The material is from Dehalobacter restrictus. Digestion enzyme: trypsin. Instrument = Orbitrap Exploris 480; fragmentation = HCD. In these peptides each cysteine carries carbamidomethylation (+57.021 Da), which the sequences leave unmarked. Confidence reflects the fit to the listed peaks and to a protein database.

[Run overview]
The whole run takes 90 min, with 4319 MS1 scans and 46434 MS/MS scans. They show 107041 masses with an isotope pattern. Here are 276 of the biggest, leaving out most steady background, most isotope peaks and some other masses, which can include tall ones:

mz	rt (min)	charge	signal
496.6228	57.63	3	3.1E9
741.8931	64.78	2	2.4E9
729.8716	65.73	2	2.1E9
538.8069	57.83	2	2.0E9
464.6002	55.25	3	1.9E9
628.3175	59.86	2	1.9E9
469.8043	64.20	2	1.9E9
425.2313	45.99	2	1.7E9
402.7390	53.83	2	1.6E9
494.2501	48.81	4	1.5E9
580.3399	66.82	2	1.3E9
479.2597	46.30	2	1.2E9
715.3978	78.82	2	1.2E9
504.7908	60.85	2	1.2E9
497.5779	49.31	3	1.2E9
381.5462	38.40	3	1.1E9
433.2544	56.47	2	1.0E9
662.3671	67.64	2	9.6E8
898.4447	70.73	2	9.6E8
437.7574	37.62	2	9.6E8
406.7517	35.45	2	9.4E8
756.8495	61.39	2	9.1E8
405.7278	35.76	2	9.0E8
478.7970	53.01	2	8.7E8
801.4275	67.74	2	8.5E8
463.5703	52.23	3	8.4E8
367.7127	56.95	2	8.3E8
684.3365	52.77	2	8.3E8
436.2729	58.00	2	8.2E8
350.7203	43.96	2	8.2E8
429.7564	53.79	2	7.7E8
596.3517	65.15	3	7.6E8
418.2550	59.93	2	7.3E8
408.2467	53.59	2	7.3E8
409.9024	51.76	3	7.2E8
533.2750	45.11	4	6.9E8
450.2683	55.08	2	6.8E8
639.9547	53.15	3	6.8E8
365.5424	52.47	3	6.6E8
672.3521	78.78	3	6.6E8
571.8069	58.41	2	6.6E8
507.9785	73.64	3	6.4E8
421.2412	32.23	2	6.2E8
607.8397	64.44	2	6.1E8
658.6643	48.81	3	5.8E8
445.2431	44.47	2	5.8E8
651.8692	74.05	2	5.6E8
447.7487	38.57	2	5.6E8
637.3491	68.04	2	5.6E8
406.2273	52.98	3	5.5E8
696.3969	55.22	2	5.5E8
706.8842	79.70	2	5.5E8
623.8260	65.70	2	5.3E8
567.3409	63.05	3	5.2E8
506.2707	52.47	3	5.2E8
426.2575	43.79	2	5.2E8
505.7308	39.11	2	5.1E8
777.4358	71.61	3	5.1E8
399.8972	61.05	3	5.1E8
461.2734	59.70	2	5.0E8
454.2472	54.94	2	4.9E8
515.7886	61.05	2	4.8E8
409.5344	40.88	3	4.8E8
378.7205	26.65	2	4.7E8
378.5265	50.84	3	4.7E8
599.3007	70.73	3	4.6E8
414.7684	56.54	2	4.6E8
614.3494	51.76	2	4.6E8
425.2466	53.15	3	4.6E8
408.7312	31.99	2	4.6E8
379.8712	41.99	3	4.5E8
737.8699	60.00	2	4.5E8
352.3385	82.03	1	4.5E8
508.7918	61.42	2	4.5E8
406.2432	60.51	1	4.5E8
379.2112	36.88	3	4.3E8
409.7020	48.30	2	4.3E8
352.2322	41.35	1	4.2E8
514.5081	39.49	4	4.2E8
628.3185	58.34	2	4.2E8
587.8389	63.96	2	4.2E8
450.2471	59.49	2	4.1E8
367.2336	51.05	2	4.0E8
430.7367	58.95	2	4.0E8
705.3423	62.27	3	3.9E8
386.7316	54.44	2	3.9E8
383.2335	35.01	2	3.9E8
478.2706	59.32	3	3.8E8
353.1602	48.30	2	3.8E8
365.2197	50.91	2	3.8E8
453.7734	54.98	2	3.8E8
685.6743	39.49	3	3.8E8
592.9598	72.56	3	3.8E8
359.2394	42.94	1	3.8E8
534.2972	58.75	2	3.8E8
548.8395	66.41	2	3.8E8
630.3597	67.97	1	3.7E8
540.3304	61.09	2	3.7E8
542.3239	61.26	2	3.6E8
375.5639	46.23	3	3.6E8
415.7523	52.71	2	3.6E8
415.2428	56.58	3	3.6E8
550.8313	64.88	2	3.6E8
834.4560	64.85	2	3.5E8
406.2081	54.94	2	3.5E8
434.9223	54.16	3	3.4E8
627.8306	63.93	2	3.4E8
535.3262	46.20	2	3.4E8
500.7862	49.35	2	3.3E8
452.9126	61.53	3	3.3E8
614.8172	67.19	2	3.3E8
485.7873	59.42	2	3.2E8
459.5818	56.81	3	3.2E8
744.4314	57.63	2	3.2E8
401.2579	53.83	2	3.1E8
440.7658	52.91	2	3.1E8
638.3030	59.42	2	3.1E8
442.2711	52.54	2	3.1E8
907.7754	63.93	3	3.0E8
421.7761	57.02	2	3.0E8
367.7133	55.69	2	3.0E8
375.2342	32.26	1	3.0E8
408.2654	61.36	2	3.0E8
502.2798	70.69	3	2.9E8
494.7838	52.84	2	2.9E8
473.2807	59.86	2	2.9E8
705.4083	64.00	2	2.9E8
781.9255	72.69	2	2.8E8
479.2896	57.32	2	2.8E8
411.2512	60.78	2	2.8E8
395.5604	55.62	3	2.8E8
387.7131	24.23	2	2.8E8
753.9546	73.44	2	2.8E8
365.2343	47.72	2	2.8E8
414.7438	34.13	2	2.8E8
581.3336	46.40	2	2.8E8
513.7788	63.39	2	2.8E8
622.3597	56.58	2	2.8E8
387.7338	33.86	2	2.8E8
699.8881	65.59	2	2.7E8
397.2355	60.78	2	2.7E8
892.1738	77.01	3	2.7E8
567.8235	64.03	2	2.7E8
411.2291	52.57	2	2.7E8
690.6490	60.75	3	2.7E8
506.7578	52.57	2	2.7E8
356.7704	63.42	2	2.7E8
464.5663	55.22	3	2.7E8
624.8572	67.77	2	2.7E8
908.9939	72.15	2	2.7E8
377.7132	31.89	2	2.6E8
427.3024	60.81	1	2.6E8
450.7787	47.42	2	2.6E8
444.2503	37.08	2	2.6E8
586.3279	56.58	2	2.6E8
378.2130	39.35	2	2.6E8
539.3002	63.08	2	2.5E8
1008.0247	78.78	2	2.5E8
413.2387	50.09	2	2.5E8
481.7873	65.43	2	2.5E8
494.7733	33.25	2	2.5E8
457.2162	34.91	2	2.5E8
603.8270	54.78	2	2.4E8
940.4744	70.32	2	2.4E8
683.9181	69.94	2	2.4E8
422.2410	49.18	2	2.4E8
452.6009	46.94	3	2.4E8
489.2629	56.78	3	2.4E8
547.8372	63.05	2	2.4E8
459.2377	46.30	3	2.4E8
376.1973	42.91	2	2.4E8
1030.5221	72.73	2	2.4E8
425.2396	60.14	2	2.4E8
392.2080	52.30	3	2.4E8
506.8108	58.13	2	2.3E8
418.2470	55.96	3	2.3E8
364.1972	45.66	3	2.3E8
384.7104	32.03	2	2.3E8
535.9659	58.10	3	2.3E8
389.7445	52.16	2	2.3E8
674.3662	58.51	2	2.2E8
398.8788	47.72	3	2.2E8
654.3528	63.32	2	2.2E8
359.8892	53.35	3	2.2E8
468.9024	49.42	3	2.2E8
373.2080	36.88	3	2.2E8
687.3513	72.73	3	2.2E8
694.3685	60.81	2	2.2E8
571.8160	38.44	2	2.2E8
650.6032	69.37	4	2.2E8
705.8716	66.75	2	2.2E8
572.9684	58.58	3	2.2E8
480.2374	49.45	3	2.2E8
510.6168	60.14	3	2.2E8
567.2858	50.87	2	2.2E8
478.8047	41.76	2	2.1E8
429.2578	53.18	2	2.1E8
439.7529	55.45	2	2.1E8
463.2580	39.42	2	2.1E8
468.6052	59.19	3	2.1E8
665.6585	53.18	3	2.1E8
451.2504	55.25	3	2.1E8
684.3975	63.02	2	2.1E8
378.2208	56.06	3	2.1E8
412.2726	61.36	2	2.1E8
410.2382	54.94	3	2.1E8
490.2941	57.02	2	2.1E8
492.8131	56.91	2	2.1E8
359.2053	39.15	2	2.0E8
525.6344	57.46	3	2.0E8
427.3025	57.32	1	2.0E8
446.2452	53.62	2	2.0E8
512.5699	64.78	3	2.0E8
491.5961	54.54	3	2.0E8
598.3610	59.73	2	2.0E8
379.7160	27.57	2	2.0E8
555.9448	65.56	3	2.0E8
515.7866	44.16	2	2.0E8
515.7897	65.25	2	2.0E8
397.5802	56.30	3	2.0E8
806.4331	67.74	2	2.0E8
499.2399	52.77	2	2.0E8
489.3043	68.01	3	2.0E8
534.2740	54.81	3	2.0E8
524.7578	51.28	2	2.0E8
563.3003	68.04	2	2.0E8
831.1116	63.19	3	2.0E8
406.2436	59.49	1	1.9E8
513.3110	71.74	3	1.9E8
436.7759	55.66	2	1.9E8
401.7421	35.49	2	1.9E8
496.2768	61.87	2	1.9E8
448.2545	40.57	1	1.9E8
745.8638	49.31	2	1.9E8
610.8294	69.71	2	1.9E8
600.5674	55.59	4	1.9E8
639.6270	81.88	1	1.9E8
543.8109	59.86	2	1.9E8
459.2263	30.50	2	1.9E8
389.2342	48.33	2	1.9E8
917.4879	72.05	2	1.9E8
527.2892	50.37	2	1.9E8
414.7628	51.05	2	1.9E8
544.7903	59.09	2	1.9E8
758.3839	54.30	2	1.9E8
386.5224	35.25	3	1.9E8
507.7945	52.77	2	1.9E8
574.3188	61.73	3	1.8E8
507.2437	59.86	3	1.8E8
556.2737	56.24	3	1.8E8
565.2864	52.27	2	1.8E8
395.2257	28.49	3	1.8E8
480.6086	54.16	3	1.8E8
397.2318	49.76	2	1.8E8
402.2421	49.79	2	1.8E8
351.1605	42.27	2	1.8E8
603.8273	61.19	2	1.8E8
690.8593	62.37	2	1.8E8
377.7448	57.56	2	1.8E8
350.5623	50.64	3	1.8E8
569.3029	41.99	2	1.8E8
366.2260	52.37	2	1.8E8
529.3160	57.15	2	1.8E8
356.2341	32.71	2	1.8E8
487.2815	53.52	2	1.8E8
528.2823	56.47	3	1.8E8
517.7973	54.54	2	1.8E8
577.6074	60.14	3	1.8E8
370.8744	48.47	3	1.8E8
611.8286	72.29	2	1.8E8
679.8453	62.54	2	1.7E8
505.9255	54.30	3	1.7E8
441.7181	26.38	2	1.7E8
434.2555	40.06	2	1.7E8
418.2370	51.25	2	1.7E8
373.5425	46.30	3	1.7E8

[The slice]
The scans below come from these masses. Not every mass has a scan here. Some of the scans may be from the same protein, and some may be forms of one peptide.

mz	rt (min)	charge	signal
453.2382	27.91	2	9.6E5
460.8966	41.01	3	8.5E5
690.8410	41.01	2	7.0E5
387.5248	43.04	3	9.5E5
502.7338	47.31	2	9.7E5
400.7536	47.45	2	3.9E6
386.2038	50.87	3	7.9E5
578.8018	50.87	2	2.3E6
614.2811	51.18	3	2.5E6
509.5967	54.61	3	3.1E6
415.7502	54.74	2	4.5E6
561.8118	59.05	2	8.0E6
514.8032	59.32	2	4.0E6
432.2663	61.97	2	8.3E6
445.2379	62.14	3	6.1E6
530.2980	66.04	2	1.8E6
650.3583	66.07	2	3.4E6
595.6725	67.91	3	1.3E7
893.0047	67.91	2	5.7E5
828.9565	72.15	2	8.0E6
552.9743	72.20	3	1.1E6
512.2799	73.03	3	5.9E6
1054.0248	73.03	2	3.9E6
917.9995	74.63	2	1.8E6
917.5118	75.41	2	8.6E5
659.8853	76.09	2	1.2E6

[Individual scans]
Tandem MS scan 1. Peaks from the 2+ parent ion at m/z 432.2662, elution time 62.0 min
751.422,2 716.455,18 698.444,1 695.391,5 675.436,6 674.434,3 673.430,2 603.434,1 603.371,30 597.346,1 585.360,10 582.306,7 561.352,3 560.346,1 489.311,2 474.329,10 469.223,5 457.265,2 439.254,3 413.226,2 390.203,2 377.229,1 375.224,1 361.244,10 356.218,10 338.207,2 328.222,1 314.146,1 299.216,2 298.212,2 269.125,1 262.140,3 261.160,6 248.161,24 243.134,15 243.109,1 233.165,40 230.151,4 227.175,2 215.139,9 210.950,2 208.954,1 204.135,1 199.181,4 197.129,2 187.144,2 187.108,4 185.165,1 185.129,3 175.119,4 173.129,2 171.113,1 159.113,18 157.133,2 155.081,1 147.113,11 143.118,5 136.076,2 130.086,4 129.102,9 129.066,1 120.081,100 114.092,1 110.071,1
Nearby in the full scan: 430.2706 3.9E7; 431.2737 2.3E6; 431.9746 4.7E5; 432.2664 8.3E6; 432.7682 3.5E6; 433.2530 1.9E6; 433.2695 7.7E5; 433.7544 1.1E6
Proposed peptide: FLELLTK
P(correct): 95%
Protein: Phosphoenolpyruvate synthase (GQ588_12125, A0A857DLT3)
Marked peaks:
- 120.081: imm(F)
- 129.102: y1-H2O+
- 130.086: y1-NH3+
- 147.113: y1+
- 187.144: int LT-CO
- 197.129: int LT-H2O
- 199.181: int LL-CO
- 215.139: int LT
- 227.175: int LL
- 230.151: y2-H2O+
- 233.165: a2+
- 243.134: int LE
- 248.161: y2+
- 261.160: b2+
- 328.222: int LLT
- 338.207: int LEL-H2O
- 356.218: int LEL
- 361.244: y3+
- 390.203: b3+
- 457.265: int ELLT
- 474.329: y4+
- 585.360: y5-H2O+
- 603.371: y5+
- 698.444: y6-H2O+
- 716.455: y6+

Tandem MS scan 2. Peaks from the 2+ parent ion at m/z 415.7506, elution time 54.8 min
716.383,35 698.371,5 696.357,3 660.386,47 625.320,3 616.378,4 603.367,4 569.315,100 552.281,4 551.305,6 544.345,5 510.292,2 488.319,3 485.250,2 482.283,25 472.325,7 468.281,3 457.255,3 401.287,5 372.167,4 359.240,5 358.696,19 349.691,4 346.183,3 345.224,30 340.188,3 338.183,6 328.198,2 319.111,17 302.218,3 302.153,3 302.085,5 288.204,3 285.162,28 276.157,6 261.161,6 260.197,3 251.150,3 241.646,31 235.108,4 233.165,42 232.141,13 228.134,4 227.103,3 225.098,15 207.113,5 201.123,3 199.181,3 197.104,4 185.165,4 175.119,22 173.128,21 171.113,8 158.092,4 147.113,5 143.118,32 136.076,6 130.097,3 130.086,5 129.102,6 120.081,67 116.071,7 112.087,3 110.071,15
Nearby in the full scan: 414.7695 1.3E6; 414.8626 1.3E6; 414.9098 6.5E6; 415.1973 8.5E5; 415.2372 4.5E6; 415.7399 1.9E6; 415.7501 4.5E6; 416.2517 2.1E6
Proposed peptide: AVGMLLAR
P(correct): 99%
Protein: Phosphoenolpyruvate synthase (GQ588_12125, A0A857DLT3)
Marked peaks:
- 112.087: imm(R-NH3)
- 143.118: a2+
- 158.092: y1-NH3+
- 171.113: b2+
- 175.119: y1+
- 228.134: b3+
- 359.240: y3+
- 472.325: y4+
- 603.367: y5+
- 660.386: y6+

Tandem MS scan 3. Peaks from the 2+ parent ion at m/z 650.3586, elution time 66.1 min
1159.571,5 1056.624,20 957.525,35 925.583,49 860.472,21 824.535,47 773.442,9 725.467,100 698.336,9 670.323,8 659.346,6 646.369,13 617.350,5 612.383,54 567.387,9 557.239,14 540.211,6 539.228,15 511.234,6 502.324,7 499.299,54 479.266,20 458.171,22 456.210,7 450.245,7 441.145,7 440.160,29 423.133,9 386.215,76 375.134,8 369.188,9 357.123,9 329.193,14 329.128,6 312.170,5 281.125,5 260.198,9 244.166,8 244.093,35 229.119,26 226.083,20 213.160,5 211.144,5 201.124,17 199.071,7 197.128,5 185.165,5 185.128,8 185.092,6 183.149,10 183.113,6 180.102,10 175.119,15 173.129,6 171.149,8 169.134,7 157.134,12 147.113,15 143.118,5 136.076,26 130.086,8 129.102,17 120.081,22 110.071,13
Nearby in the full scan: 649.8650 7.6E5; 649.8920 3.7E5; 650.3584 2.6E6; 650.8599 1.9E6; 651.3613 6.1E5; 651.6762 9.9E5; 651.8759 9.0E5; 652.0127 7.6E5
Proposed peptide: ENMTVLLLGPGR
P(correct): 99%
Protein: Phosphoenolpyruvate synthase (GQ588_12125, A0A857DLT3)
Marked peaks:
- 173.129: int TV-CO
- 175.119: y1+
- 183.113: int TV-H2O
- 185.165: int VL-CO
- 201.124: int TV
- 213.160: int VL
- 226.083: b2-H2O+
- 244.093: b2+
- 312.170: y3-NH3+
- 329.193: y3+
- 357.123: b3-H2O+
- 369.188: y4-NH3+
- 375.134: b3+
- 386.215: y4+
- 458.171: b4-H2O+
- 499.299: y5+
- 557.239: b5-H2O+
- 612.383: y6+
- 670.323: b6-H2O+
- 725.467: y7+
- 824.535: y8+
- 925.583: y9+
- 1056.624: y10+

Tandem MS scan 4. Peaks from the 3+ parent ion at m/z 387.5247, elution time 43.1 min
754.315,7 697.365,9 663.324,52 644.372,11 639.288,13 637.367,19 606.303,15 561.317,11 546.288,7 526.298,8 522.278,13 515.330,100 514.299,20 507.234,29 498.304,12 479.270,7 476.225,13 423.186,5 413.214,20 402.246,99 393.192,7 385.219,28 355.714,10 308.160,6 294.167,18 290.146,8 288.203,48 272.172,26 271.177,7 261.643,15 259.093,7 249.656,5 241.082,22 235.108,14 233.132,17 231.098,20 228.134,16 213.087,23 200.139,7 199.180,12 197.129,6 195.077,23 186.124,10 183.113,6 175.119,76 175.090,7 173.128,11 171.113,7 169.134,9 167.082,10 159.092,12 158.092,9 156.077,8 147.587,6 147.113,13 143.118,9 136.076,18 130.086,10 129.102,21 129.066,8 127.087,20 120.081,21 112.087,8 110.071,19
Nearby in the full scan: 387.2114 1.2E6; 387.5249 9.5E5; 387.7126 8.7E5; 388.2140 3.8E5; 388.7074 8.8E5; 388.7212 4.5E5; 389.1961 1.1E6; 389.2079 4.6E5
Proposed peptide: RHLDYWDR
P(correct): 99%
Protein: Phosphoenolpyruvate synthase (GQ588_12125, A0A857DLT3)
Marked peaks:
- 110.071: imm(H)
- 112.087: imm(R-NH3)
- 136.076: imm(Y)
- 147.587: b2++
- 158.092: y1-NH3+
- 159.092: imm(W)
- 175.119: y1+
- 261.643: b4++
- 290.146: y2+
- 294.167: b2+
- 476.225: y3+
- 522.278: b4+
- 639.288: y4+
- 754.315: y5+

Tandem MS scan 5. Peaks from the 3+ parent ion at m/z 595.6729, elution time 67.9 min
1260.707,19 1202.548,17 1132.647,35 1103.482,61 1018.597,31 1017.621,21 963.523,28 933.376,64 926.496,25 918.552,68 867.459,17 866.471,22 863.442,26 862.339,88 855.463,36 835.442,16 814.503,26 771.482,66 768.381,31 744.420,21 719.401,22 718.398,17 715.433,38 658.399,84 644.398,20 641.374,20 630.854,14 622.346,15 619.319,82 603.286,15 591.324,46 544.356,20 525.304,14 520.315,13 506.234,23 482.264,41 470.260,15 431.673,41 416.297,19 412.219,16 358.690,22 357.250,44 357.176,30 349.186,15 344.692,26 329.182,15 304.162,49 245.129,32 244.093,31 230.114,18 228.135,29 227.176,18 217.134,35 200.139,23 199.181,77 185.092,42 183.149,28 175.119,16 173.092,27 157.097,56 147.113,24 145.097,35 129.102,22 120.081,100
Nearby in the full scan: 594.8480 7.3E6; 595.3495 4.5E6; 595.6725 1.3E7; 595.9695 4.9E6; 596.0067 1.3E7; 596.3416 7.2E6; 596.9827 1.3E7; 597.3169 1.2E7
Proposed peptide: SPINLQDVFLNQIRK
P(correct): 99%
Protein: RNA-binding protein Hfq (hfq, A0A857DI94)
Marked peaks:
- 120.081: imm(F)
- 129.102: y1-H2O+
- 147.113: y1+
- 157.097: a2+
- 185.092: b2+
- 200.139: y3-NH3++
- 357.176: int LQD
- 412.219: b4+
- 416.297: y3+
- 525.304: b5+
- 544.356: y4+
- 622.346: y10-NH3++
- 630.854: y10++
- 641.374: y5-NH3+
- 658.399: y5+
- 744.420: y12++
- 768.381: b7+
- 771.482: y6+
- 867.459: b8+
- 918.552: y7+
- 1017.621: y8+
- 1132.647: y9+
- 1260.707: y10+

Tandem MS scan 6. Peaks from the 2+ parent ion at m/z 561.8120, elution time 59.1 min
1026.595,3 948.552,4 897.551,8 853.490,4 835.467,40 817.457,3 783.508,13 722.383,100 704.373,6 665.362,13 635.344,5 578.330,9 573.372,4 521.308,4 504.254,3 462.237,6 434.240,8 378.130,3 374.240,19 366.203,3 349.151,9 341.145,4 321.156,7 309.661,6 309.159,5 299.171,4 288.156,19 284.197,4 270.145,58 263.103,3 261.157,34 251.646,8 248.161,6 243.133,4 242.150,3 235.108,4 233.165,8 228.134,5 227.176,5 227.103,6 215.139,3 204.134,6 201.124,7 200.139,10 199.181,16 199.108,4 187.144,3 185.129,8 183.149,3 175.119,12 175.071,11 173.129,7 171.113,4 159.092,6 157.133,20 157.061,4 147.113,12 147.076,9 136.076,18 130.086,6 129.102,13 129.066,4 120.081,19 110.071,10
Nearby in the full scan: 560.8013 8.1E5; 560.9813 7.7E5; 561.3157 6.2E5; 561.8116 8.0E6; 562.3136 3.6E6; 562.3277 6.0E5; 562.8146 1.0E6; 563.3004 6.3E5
Proposed peptide: SSLIGSGFIGGK
P(correct): 99%
Protein: Phosphoenolpyruvate synthase (GQ588_12125, A0A857DLT3)
Marked peaks:
- 120.081: imm(F)
- 129.102: y1-H2O+
- 130.086: y1-NH3+
- 147.076: a2+
- 147.113: y1+
- 157.061: b2-H2O+
- 171.113: int IG
- 173.129: int SL-CO
- 175.071: b2+
- 199.181: int LI-CO
- 201.124: int SL
- 204.134: y2+
- 227.176: int LI
- 228.134: int IGG
- 261.157: y3+
- 270.145: b3-H2O+
- 284.197: int LIG
- 288.156: b3+
- 349.151: int GSGF
- 374.240: y4+
- 521.308: y5+
- 578.330: y6+
- 665.362: y7+
- 704.373: y8-H2O+
- 722.383: y8+
- 817.457: y9-H2O+
- 835.467: y9+
- 948.552: y10+

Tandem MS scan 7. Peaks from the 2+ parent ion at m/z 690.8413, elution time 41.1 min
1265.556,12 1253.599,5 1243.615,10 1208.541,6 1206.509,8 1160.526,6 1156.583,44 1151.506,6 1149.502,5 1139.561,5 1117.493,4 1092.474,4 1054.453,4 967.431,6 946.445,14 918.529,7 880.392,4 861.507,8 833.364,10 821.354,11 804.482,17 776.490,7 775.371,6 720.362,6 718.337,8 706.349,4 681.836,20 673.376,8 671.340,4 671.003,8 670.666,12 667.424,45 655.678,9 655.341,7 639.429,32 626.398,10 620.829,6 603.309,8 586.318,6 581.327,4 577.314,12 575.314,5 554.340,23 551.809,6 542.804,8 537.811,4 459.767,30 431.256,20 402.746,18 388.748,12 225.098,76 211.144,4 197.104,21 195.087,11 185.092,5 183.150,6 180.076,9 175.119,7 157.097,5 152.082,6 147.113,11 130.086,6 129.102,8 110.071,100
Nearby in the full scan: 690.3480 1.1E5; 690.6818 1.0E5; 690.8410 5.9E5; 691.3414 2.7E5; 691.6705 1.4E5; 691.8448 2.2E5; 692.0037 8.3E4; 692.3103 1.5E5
Proposed peptide: HSPIIDDNENVK
P(correct): 99%
Protein: Phosphoenolpyruvate synthase (GQ588_12125, A0A857DLT3)
Marked peaks:
- 110.071: imm(H)
- 129.102: y1-H2O+
- 130.086: y1-NH3+
- 147.113: y1+
- 157.097: int SP-CO
- 183.150: int PI-CO
- 185.092: int SP
- 197.104: a2+
- 211.144: int PI
- 225.098: b2+
- 603.309: y5+
- 681.836: precursor-H2O++
- 718.337: y6+
- 833.364: y7+
- 946.445: y8+
- 1117.493: b10-H2O+
- 1139.561: y10-NH3+
- 1156.583: y10+
- 1243.615: y11+

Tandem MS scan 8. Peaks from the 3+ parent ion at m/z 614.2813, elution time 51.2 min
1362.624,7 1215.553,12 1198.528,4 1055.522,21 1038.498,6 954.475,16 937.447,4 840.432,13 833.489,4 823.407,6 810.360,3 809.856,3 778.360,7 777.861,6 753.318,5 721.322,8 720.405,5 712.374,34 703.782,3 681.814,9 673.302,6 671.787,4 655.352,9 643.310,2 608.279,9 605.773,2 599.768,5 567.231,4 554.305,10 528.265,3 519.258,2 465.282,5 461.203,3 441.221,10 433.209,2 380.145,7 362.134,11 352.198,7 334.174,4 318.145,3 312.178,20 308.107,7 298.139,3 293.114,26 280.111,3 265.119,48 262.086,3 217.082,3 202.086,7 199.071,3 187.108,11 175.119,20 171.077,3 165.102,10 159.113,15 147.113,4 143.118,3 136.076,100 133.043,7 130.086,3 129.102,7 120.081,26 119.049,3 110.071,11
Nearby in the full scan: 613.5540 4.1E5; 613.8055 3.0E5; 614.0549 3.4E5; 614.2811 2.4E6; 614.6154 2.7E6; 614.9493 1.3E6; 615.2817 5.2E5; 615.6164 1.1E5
Proposed peptide: YESVFCTNQGTLEHR
P(correct): 99%
Protein: Phosphoenolpyruvate synthase (GQ588_12125, A0A857DLT3)
Marked peaks:
- 110.071: imm(H)
- 120.081: imm(F)
- 133.043: imm(C(cam))
- 136.076: imm(Y)
- 159.113: int SV-CO
- 175.119: y1+
- 187.108: int SV
- 199.071: int ES-H2O
- 217.082: int ES
- 262.086: int CT
- 265.119: a2+
- 280.111: int FC-CO
- 293.114: b2+
- 308.107: int FC
- 312.178: y2+
- 334.174: int SVF
- 362.134: b3-H2O+
- 380.145: b3+
- 441.221: y3+
- 461.203: b4-H2O+
- 519.258: y9-H2O++
- 528.265: y9++
- 554.305: y4+
- 599.768: y10-NH3++
- 608.279: y10++
- 655.352: y5+
- 673.302: y11-NH3++
- 681.814: y11++
- 712.374: y6+
- 823.407: y7-NH3+
- 840.432: y7+
- 937.447: y8-NH3+
- 954.475: y8+
- 1038.498: y9-NH3+
- 1055.522: y9+
- 1198.528: y10-NH3+
- 1215.553: y10+
- 1362.624: y11+

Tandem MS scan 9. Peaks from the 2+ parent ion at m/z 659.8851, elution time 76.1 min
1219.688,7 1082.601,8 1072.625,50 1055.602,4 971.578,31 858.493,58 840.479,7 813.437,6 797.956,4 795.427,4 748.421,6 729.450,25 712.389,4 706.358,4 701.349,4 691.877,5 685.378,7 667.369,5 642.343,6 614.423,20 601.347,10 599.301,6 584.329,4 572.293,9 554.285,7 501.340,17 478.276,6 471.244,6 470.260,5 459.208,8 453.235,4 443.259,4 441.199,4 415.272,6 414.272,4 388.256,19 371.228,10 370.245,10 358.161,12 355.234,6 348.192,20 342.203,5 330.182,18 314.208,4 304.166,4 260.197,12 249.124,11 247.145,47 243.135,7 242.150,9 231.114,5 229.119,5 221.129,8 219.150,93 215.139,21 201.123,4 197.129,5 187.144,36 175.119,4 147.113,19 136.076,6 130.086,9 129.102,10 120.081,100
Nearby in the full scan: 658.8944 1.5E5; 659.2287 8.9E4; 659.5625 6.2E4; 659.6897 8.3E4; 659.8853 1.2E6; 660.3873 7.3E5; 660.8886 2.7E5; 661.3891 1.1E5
Proposed peptide: VFTLEDLLQIK
P(correct): 99%
Protein: Phosphoenolpyruvate synthase (GQ588_12125, A0A857DLT3)
Marked peaks:
- 120.081: imm(F)
- 129.102: y1-H2O+
- 130.086: y1-NH3+
- 147.113: y1+
- 187.144: int TL-CO
- 197.129: int TL-H2O
- 201.123: int DL-CO
- 215.139: int TL
- 219.150: a2+
- 221.129: int FT-CO
- 229.119: int DL
- 231.114: int FT-H2O
- 242.150: int LQ
- 243.135: int LE
- 247.145: b2+
- 249.124: int FT
- 260.197: y2+
- 330.182: b3-H2O+
- 342.203: int DLL
- 348.192: b3+
- 355.234: int LLQ
- 358.161: int LED
- 370.245: y3-H2O+
- 371.228: y3-NH3+
- 388.256: y3+
- 459.208: int TLED
- 470.260: int DLLQ
- 471.244: int LEDL
- 501.340: y4+
- 601.347: y10-H2O++
- 614.423: y5+
- 729.450: y6+
- 840.479: y7-H2O+
- 858.493: y7+
- 971.578: y8+
- 1055.602: y9-NH3+
- 1072.625: y9+
- 1219.688: y10+

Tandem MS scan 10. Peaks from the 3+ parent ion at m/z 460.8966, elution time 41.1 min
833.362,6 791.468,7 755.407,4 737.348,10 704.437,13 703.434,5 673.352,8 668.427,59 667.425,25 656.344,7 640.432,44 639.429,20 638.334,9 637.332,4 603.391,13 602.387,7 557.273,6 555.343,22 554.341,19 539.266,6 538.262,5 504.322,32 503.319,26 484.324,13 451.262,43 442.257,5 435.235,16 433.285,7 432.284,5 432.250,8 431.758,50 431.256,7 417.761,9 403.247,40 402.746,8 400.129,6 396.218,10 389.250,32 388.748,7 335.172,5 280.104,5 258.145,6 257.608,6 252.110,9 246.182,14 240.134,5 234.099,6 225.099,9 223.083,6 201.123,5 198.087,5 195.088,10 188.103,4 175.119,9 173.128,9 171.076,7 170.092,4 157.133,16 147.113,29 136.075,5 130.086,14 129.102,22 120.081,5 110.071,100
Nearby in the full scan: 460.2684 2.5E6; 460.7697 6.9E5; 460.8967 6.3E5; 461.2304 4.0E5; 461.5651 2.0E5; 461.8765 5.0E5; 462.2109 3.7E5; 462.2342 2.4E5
The same neutral mass as scan 7, at another charge and at about the same time. The peaks in common include that scan's b2+, y1+ and y7+.
Proposed peptide: HSPIIDDNENVK
P(correct): 90%
Protein: Phosphoenolpyruvate synthase (GQ588_12125, A0A857DLT3)
Marked peaks:
- 110.071: imm(H)
- 129.102: y1-H2O+
- 130.086: y1-NH3+
- 147.113: y1+
- 225.099: b2+
- 246.182: y2+
- 435.235: b4+
- 833.362: y7+
Likely interfering peptide: QSTVASVVK [z=2] - y4+ 432.284, y5+ 503.319, y6+ 602.387, b7+ 673.352, y7+ 703.434

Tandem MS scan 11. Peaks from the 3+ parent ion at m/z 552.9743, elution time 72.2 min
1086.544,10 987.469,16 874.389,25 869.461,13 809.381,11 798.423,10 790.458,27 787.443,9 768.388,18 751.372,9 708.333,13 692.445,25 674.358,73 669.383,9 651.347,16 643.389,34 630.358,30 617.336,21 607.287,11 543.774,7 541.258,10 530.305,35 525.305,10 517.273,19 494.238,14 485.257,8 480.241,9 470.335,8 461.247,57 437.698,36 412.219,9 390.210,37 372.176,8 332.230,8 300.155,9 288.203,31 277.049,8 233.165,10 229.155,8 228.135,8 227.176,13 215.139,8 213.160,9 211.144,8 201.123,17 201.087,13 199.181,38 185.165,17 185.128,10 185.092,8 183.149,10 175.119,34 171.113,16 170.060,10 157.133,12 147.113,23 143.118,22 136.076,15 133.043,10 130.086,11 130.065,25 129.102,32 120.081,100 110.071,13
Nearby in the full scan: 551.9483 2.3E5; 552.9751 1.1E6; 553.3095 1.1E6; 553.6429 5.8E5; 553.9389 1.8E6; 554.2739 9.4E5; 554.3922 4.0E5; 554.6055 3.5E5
Against scan 5, this peptide measures about 128.10 Da lighter. The peaks in common include that scan's b2+, b4+, b5+ and b7+. Moved by the same mass: that scan's y3+ to 288.203 (y2+ here), y5+ to 530.305 (y4+ here), y6+ to 643.389 (y5+ here), y7+ to 790.458 (y6+ here).
Proposed peptide: SPINLQDVFLNQIR
P(correct): 99%
Protein: RNA-binding protein Hfq (hfq, A0A857DI94)
Marked peaks:
- 120.081: imm(F)
- 175.119: y1+
- 185.092: b2+
- 288.203: y2+
- 412.219: b4+
- 525.305: b5+
- 530.305: y4+
- 643.389: y5+
- 768.388: b7+
- 790.458: y6+
Likely interfering peptide: LIEELAEALGGVAGASR [z=3] - b2+ 227.176, y4+ 390.210, y5+ 461.247, b4+ 485.257, y7+ 617.336, b6+ 669.383, y8+ 674.358, y9+ 787.443, b7+ 798.423, b8+ 869.461

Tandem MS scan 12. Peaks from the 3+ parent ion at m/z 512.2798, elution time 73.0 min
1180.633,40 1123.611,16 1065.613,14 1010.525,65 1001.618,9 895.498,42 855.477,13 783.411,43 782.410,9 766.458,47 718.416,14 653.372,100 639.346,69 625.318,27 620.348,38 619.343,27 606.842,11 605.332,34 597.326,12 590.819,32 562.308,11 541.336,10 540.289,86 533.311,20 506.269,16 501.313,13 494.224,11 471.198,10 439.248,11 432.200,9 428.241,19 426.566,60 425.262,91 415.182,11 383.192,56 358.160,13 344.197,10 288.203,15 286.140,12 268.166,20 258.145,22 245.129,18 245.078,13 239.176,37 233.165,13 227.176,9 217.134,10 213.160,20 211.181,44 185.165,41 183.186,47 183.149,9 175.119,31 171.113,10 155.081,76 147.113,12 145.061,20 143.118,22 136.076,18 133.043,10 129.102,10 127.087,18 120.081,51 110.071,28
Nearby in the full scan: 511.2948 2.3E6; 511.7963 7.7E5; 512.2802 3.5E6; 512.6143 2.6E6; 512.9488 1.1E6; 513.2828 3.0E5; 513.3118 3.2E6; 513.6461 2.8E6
Proposed peptide: SGLPGLDEIIDHLR
P(correct): 99%
Protein: Phosphoenolpyruvate synthase (GQ588_12125, A0A857DLT3)
Marked peaks:
- 110.071: imm(H)
- 127.087: int PG-CO
- 143.118: int GL-CO
- 145.061: b2+
- 155.081: int PG
- 171.113: int GL
- 175.119: y1+
- 227.176: int II
- 245.078: int DE
- 258.145: b3+
- 268.166: int GLP
- 286.140: int GLD
- 288.203: y2+
- 358.160: int LDE
- 383.192: int PGLD
- 415.182: int GLDE
- 425.262: y3+
- 426.566: y11+++
- 439.248: y7-H2O++
- 540.289: y4+
- 562.308: y9++
- 590.819: y10++
- 625.318: int PGLDEI
- 639.346: y11++
- 653.372: y5+
- 766.458: y6+
- 895.498: y7+
- 1010.525: y8+
- 1123.611: y9+
- 1180.633: y10+

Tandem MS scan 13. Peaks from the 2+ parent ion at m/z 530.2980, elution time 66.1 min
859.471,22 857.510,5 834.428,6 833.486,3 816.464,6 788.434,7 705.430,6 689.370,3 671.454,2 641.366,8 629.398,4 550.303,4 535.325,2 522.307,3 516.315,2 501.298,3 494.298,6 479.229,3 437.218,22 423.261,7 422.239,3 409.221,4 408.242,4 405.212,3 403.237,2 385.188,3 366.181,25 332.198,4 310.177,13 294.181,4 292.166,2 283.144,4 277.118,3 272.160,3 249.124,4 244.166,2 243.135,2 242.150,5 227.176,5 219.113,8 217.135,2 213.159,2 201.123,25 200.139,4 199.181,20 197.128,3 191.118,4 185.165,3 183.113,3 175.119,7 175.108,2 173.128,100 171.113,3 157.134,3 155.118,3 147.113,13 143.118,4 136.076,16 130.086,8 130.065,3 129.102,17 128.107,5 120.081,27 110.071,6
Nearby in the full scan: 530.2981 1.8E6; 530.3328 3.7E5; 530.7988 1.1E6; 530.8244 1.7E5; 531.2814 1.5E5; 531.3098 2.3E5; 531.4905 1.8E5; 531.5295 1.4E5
Proposed peptide: TVAFFAIYK
P(correct): 99%
Protein: Phosphoenolpyruvate synthase (GQ588_12125, A0A857DLT3)
Marked peaks:
- 120.081: imm(F)
- 129.102: y1-H2O+
- 130.086: y1-NH3+
- 136.076: imm(Y)
- 143.118: int VA-CO
- 147.113: y1+
- 171.113: int VA
- 173.128: a2+
- 183.113: b2-H2O+
- 191.118: int AF-CO
- 201.123: b2+
- 219.113: int AF
- 244.166: a3+
- 272.160: b3+
- 292.166: y2-H2O+
- 310.177: y2+
- 332.198: int FAI
- 366.181: int AFF
- 423.261: y3+
- 437.218: int AFFA
- 494.298: y4+
- 641.366: y5+
- 788.434: y6+
- 859.471: y7+
Likely interfering peptide: LLQGLIQFK [z=2] - b2+ 227.176, y2+ 294.181, y3+ 422.239, y4+ 535.325, y6+ 705.430, y7+ 833.486

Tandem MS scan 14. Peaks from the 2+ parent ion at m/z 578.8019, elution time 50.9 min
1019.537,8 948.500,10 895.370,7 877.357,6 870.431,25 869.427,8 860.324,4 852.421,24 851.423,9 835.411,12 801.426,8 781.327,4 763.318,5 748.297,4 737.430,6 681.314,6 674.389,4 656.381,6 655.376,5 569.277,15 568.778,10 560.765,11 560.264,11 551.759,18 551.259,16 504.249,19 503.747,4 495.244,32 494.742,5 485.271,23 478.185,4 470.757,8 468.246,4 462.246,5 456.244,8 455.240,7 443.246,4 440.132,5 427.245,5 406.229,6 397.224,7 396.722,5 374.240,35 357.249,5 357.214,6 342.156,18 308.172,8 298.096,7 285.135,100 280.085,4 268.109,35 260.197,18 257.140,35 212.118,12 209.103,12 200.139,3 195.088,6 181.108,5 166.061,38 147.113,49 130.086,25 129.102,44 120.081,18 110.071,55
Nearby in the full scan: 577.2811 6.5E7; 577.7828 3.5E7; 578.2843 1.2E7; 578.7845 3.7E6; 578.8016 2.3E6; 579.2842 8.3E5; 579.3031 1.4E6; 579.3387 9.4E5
Proposed peptide: HAISTIMPMR
P(correct): 90%
Protein: RNA-binding protein Hfq (hfq, A0A857DI94)
Marked peaks:
- 110.071: imm(H)
- 181.108: a2+
- 209.103: b2+
- 835.411: y7+
- 948.500: y8+
- 1019.537: y9+

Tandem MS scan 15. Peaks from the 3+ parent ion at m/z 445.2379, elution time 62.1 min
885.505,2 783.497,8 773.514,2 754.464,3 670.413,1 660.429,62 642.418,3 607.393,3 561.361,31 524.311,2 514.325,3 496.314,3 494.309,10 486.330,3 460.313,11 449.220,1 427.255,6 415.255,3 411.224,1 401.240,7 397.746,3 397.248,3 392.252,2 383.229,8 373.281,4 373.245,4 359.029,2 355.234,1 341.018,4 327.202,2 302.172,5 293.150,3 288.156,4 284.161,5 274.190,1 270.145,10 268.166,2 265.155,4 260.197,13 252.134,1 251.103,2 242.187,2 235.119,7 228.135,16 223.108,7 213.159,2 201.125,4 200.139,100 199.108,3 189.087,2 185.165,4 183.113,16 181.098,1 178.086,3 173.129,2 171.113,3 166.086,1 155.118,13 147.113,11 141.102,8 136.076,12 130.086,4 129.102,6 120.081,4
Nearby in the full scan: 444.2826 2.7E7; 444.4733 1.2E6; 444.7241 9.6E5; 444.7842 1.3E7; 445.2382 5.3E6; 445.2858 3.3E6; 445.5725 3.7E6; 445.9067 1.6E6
Proposed peptide: YSPTMFLPHIK
P(correct): 99%
Protein: Phosphoenolpyruvate synthase (GQ588_12125, A0A857DLT3)
Marked peaks:
- 120.081: imm(F)
- 129.102: y1-H2O+
- 130.086: y1-NH3+
- 136.076: imm(Y)
- 147.113: y1+
- 223.108: a2+
- 242.187: y2-H2O+
- 251.103: b2+
- 260.197: y2+
- 494.309: y4+
- 607.393: y5+
- 754.464: y6+
- 885.505: y7+
Likely interfering peptide: NIVTSLLK [z=2] - b2+ 228.135, b3+ 327.202, y3+ 373.281, y4+ 460.313, y5+ 561.361, y6+ 660.429, y7+ 773.514

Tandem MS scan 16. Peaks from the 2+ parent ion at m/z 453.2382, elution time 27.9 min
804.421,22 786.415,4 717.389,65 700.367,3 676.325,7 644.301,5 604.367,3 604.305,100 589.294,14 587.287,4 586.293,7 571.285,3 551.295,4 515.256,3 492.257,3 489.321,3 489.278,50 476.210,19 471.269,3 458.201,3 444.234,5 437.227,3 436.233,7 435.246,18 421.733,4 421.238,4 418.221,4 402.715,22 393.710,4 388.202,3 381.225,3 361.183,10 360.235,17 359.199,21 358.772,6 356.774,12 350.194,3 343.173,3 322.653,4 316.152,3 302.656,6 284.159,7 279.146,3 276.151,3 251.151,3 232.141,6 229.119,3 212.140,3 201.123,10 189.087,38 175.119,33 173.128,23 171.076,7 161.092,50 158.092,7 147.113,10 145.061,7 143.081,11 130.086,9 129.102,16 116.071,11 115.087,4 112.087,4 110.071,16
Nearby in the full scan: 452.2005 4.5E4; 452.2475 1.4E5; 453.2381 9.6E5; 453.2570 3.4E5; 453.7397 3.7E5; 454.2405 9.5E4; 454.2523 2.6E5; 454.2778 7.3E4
Proposed peptide: TSLDEGRK
P(correct): 99%
Protein: Phosphoenolpyruvate synthase (GQ588_12125, A0A857DLT3)
Marked peaks:
- 112.087: imm(R-NH3)
- 129.102: y1-H2O+
- 130.086: y1-NH3+
- 147.113: y1+
- 161.092: a2+
- 171.076: b2-H2O+
- 173.128: int SL-CO
- 189.087: b2+
- 201.123: int SL
- 229.119: int LD
- 284.159: b3-H2O+
- 302.656: y5++
- 316.152: int SLD
- 343.173: int EGR
- 350.194: y6-H2O++
- 359.199: y6++
- 360.235: y3+
- 393.710: y7-H2O++
- 402.715: y7++
- 444.234: precursor-H2O++
- 458.201: int DEGR
- 471.269: y4-H2O+
- 489.278: y4+
- 586.293: y5-H2O+
- 604.305: y5+
- 700.367: y6-NH3+
- 717.389: y6+
- 786.415: y7-H2O+
- 804.421: y7+

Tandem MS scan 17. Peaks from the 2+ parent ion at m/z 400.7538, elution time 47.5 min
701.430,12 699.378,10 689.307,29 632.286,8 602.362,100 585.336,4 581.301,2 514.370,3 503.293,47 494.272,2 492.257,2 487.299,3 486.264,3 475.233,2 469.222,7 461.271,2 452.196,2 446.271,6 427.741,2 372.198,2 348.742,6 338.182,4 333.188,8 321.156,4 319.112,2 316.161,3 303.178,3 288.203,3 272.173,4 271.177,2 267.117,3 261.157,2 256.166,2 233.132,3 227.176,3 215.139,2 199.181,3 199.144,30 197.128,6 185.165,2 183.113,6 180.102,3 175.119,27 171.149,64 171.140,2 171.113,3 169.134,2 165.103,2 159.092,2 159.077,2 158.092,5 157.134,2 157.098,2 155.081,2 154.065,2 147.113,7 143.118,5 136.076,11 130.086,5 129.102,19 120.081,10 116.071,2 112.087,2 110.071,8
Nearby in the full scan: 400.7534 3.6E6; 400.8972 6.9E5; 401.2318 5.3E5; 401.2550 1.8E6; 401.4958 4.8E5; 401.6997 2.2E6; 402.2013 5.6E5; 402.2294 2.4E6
Proposed peptide: VVVGLGTR
P(correct): 98%
Protein: Phosphoenolpyruvate synthase (GQ588_12125, A0A857DLT3)
Marked peaks:
- 112.087: imm(R-NH3)
- 129.102: int VG-CO
- 143.118: int GL-CO
- 157.098: int VG
- 158.092: y1-NH3+
- 159.077: int GT
- 171.113: int GL
- 171.149: a2+
- 175.119: y1+
- 199.144: b2+
- 256.166: int VVG
- 316.161: y3-NH3+
- 333.188: y3+
- 446.271: y4+
- 486.264: y5-NH3+
- 503.293: y5+
- 585.336: y6-NH3+
- 602.362: y6+
- 701.430: y7+

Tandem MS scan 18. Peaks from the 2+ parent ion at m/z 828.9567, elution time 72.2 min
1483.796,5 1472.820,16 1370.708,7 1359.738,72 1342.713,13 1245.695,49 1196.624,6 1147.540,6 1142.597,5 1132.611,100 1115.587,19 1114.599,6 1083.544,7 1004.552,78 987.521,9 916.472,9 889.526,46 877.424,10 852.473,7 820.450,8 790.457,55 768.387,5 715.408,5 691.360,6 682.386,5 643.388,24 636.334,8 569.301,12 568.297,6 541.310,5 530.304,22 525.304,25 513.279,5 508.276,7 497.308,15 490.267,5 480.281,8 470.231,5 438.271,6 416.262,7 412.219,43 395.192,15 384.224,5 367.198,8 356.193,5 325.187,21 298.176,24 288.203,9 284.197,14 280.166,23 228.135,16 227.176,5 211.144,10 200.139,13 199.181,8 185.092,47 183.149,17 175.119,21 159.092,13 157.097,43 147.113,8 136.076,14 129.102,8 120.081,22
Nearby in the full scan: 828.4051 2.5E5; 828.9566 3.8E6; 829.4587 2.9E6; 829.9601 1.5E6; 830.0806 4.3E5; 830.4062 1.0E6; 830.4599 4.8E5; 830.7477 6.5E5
Same neutral mass as scan 11, in a different charge state and at about the same time. Recurring here: that scan's b4+, b5+, b7+, y1+, y2+, y4+, y5+ and y6+.
Proposed peptide: SPINLQDVFLNQIR
P(correct): 99%
Protein: RNA-binding protein Hfq (hfq, A0A857DI94)
Marked peaks:
- 120.081: imm(F)
- 157.097: a2+
- 175.119: y1+
- 183.149: int PI-CO
- 185.092: b2+
- 200.139: int IN-CO
- 211.144: int PI
- 228.135: int IN
- 280.166: b3-H2O+
- 288.203: y2+
- 298.176: b3+
- 325.187: int PIN
- 356.193: int NLQ
- 384.224: a4+
- 395.192: b4-NH3+
- 412.219: b4+
- 416.262: y3+
- 438.271: int PINL
- 497.308: a5+
- 508.276: b5-NH3+
- 513.279: y4-NH3+
- 525.304: b5+
- 530.304: y4+
- 636.334: b6-NH3+
- 643.388: y5+
- 768.387: b7+
- 790.457: y6+
- 820.450: precursor-NH3++
- 889.526: y7+
- 987.521: y8-NH3+
- 1004.552: y8+
- 1114.599: y9-H2O+
- 1115.587: y9-NH3+
- 1132.611: y9+
- 1245.695: y10+
- 1342.713: y11-NH3+
- 1359.738: y11+
- 1472.820: y12+

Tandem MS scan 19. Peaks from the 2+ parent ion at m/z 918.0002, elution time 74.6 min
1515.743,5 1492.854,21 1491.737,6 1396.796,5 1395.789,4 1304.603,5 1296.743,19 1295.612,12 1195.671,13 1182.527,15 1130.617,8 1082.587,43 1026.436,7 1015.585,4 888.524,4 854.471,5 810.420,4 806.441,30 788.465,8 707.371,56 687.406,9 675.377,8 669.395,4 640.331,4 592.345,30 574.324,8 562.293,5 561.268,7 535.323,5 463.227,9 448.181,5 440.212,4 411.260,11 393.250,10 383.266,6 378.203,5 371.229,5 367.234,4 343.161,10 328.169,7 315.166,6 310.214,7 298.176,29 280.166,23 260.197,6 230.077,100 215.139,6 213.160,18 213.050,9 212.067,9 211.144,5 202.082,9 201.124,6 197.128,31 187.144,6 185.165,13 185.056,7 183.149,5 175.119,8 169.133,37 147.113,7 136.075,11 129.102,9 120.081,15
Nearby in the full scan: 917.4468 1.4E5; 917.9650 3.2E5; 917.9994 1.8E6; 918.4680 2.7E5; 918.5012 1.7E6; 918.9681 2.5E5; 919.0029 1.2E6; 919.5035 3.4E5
Proposed peptide: DNIPVTIYLVN[Deamidated]GFQLK
P(correct): 99%
Protein: RNA-binding protein Hfq (hfq, A0A857DI94)
Marked peaks:
- 120.081: imm(F)
- 129.102: y1-H2O+
- 136.075: imm(Y)
- 147.113: y1+
- 169.133: int PV-CO
- 183.149: int IP-CO
- 185.165: int LV-CO
- 187.144: int TI-CO
- 197.128: int PV
- 201.124: int VT
- 202.082: a2+
- 211.144: int IP
- 212.067: b2-H2O+
- 213.050: b2-NH3+
- 213.160: int LV
- 215.139: int TI
- 230.077: b2+
- 260.197: y2+
- 280.166: int PVT-H2O
- 298.176: int PVT
- 310.214: int IPV
- 315.166: a3+
- 343.161: b3+
- 371.229: y3-NH3+
- 378.203: int TIY
- 411.260: int IPVT
- 440.212: b4+
- 448.181: int N[Deamidated]GFQ
- 535.323: y4+
- 574.324: int PVTIY
- 592.345: y5+
- 640.331: b6+
- 687.406: int PVTIYL
- 707.371: y6+
- 806.441: y7+
- 1082.587: y9+
- 1195.671: y10+
- 1395.789: y12+
- 1396.796: y12+ isotope
- 1492.854: y13+

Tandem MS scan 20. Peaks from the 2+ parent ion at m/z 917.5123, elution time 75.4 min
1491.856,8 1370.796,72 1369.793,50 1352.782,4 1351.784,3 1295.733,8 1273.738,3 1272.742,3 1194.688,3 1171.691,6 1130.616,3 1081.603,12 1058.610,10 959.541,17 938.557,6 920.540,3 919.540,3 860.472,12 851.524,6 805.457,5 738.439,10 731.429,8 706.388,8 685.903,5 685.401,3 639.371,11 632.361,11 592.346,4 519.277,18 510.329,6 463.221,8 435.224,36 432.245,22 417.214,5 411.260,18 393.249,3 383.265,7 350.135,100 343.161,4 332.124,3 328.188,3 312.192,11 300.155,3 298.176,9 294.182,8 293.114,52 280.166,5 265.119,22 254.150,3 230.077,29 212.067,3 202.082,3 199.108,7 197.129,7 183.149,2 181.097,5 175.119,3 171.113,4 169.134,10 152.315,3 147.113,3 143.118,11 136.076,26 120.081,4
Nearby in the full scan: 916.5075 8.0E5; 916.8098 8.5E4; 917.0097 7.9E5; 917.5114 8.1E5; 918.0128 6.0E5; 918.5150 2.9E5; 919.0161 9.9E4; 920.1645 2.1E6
Compared with scan 19, this peptide measures about 0.98 Da lighter. Recurring here: scan 19's b2+, b3+, y1+ and y5+. Shifted by that mass: that scan's y6+ to 706.388, y7+ to 805.457, y9+ to 1081.603, y10+ to 1194.688, y13+ to 1491.856.
Proposed peptide: DNIPVTIYLVNGFQLK
P(correct): 99%
Protein: RNA-binding protein Hfq (hfq, A0A857DI94)
Marked peaks:
- 120.081: imm(F)
- 136.076: imm(Y)
- 147.113: y1+
- 202.082: a2+
- 212.067: b2-H2O+
- 230.077: b2+
- 343.161: b3+
- 592.346: y5+
- 639.371: y11-H2O++
- 706.388: y6+
- 805.457: y7+
- 1081.603: y9+
- 1194.688: y10+
- 1295.733: y11+
- 1491.856: y13+

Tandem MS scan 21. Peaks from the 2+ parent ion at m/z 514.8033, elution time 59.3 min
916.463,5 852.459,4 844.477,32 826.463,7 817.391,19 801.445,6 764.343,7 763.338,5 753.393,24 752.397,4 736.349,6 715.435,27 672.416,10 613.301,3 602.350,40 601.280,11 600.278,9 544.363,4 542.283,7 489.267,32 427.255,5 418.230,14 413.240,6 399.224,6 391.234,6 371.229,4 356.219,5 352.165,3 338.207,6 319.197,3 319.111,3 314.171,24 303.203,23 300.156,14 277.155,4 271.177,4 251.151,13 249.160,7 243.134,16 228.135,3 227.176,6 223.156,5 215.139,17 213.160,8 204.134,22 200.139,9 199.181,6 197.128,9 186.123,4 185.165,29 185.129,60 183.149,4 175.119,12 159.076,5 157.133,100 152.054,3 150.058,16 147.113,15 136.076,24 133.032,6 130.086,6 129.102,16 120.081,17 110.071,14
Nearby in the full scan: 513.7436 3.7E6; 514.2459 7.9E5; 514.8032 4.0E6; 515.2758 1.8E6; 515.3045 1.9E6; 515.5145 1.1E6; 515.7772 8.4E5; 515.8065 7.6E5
Proposed peptide: ALEIIADVGK
P(correct): 99%
Protein: Phosphoenolpyruvate synthase (GQ588_12125, A0A857DLT3)
Marked peaks:
- 129.102: y1-H2O+
- 130.086: y1-NH3+
- 147.113: y1+
- 157.133: a2+
- 185.129: b2+
- 186.123: y2-H2O+
- 199.181: int II-CO
- 204.134: y2+
- 215.139: int LE-CO
- 227.176: int II
- 243.134: int LE
- 300.156: int IAD
- 303.203: y3+
- 314.171: b3+
- 338.207: int LEI-H2O
- 356.219: int LEI
- 399.224: int IADV
- 413.240: int IIAD
- 418.230: y4+
- 427.255: b4+
- 489.267: y5+
- 602.350: y6+
- 715.435: y7+
- 826.463: y8-H2O+
- 844.477: y8+
Likely interfering peptide: IVGFFM[Oxidation]ATK [z=2] - b2+ 213.160, y3+ 319.197, y5+ 613.301, y7+ 817.391, y8+ 916.463

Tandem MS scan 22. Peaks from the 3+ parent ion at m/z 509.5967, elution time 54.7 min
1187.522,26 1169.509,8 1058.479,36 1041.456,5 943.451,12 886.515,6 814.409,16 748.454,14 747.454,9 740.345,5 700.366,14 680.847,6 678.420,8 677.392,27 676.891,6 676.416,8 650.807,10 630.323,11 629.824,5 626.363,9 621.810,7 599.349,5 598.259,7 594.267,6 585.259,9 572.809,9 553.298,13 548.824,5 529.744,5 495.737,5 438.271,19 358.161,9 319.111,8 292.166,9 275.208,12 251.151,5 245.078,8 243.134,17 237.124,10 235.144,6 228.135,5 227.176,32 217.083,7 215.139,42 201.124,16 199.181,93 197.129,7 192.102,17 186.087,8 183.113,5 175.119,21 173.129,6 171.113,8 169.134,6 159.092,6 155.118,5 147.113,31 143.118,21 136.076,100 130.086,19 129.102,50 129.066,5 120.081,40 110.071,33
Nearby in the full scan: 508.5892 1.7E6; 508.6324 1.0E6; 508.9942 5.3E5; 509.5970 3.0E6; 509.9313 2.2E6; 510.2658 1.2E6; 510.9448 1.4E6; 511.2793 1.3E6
Proposed peptide: ILLEDENFDYKK
P(correct): 99%
Protein: Phosphoenolpyruvate synthase (GQ588_12125, A0A857DLT3)
Marked peaks:
- 120.081: imm(F)
- 129.102: y1-H2O+
- 130.086: y1-NH3+
- 136.076: imm(Y)
- 147.113: y1+
- 199.181: a2+
- 215.139: int LE-CO
- 217.083: int ED-CO
- 227.176: b2+
- 243.134: int LE
- 245.078: int ED
- 275.208: y2+
- 292.166: int YK
- 358.161: int LED
- 438.271: y3+
- 529.744: y8++
- 553.298: y4+
- 585.259: y9-H2O++
- 594.267: y9++
- 650.807: y10++
- 700.366: y5+
- 814.409: y6+
- 943.451: y7+
- 1041.456: y8-NH3+
- 1058.479: y8+
- 1169.509: y9-H2O+
- 1187.522: y9+

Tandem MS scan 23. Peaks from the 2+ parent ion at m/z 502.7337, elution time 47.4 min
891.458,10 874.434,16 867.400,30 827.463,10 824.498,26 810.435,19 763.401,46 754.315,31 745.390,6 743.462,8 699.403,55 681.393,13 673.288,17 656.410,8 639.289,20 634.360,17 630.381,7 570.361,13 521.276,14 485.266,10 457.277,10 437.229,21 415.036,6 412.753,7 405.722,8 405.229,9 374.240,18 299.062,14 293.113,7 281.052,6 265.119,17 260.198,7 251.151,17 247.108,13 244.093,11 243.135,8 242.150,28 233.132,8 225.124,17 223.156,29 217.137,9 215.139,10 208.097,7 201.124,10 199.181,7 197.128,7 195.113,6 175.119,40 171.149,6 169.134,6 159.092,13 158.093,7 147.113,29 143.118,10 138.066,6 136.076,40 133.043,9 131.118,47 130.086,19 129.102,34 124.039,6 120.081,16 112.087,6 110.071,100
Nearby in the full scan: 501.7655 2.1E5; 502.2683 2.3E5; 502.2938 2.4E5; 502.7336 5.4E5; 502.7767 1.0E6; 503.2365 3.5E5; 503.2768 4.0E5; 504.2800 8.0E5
Against scan 4, this peptide measures about 156.10 Da lighter. Recurring here: scan 4's y1+, y4+ and y5+.
Proposed peptide: HLDYWDR
P(correct): 99%
Protein: Phosphoenolpyruvate synthase (GQ588_12125, A0A857DLT3)
Marked peaks:
- 110.071: imm(H)
- 112.087: imm(R-NH3)
- 136.076: imm(Y)
- 158.093: y1-NH3+
- 159.092: imm(W)
- 175.119: y1+
- 223.156: a2+
- 251.151: b2+
- 639.289: y4+
- 754.315: y5+
- 867.400: y6+

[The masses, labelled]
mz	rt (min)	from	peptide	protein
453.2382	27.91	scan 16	TSLDEGRK	Phosphoenolpyruvate synthase (A0A857DLT3)
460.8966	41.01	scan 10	HSPIIDDNENVK	Phosphoenolpyruvate synthase (A0A857DLT3)
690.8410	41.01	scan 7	HSPIIDDNENVK	Phosphoenolpyruvate synthase (A0A857DLT3)
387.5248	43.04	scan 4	RHLDYWDR	Phosphoenolpyruvate synthase (A0A857DLT3)
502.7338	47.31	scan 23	HLDYWDR	Phosphoenolpyruvate synthase (A0A857DLT3)
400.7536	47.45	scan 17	VVVGLGTR	Phosphoenolpyruvate synthase (A0A857DLT3)
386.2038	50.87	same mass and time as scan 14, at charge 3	HAISTIMPMR	hfq
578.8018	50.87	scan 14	HAISTIMPMR	hfq
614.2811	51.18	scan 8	YESVFCTNQGTLEHR	Phosphoenolpyruvate synthase (A0A857DLT3)
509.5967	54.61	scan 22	ILLEDENFDYKK	Phosphoenolpyruvate synthase (A0A857DLT3)
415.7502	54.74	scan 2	AVGMLLAR	Phosphoenolpyruvate synthase (A0A857DLT3)
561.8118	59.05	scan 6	SSLIGSGFIGGK	Phosphoenolpyruvate synthase (A0A857DLT3)
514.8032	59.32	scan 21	ALEIIADVGK	Phosphoenolpyruvate synthase (A0A857DLT3)
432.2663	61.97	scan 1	FLELLTK	Phosphoenolpyruvate synthase (A0A857DLT3)
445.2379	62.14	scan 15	YSPTMFLPHIK	Phosphoenolpyruvate synthase (A0A857DLT3)
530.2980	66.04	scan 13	TVAFFAIYK	Phosphoenolpyruvate synthase (A0A857DLT3)
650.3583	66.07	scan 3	ENMTVLLLGPGR	Phosphoenolpyruvate synthase (A0A857DLT3)
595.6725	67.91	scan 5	SPINLQDVFLNQIRK	hfq
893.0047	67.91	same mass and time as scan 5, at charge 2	SPINLQDVFLNQIRK	hfq
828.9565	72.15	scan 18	SPINLQDVFLNQIR	hfq
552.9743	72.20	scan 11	SPINLQDVFLNQIR	hfq
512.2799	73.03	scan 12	SGLPGLDEIIDHLR	Phosphoenolpyruvate synthase (A0A857DLT3)
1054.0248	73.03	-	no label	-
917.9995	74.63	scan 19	DNIPVTIYLVN[Deamidated]GFQLK	hfq
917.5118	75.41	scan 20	DNIPVTIYLVNGFQLK	hfq
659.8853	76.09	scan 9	VFTLEDLLQIK	Phosphoenolpyruvate synthase (A0A857DLT3)

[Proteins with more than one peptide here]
- Scans 1, 2, 3, 4, 6, 7, 8, 9, 10, 12, 13, 15, 16, 17, 21, 22 and 23: 16 peptides of Phosphoenolpyruvate synthase (GQ588_12125, A0A857DLT3). These scans cover residues 9-22, 47-54, 63-74, 138-146, 185-195, 226-233, 273-310, 312-323, 416-430, 511-518, 736-747 and 851-860 of its 868 residues.
- Scans 5, 11, 14, 18, 19 and 20: 4 peptides of RNA-binding protein Hfq (hfq, A0A857DI94). These scans cover residues 4-34 and 59-68 of its 81 residues.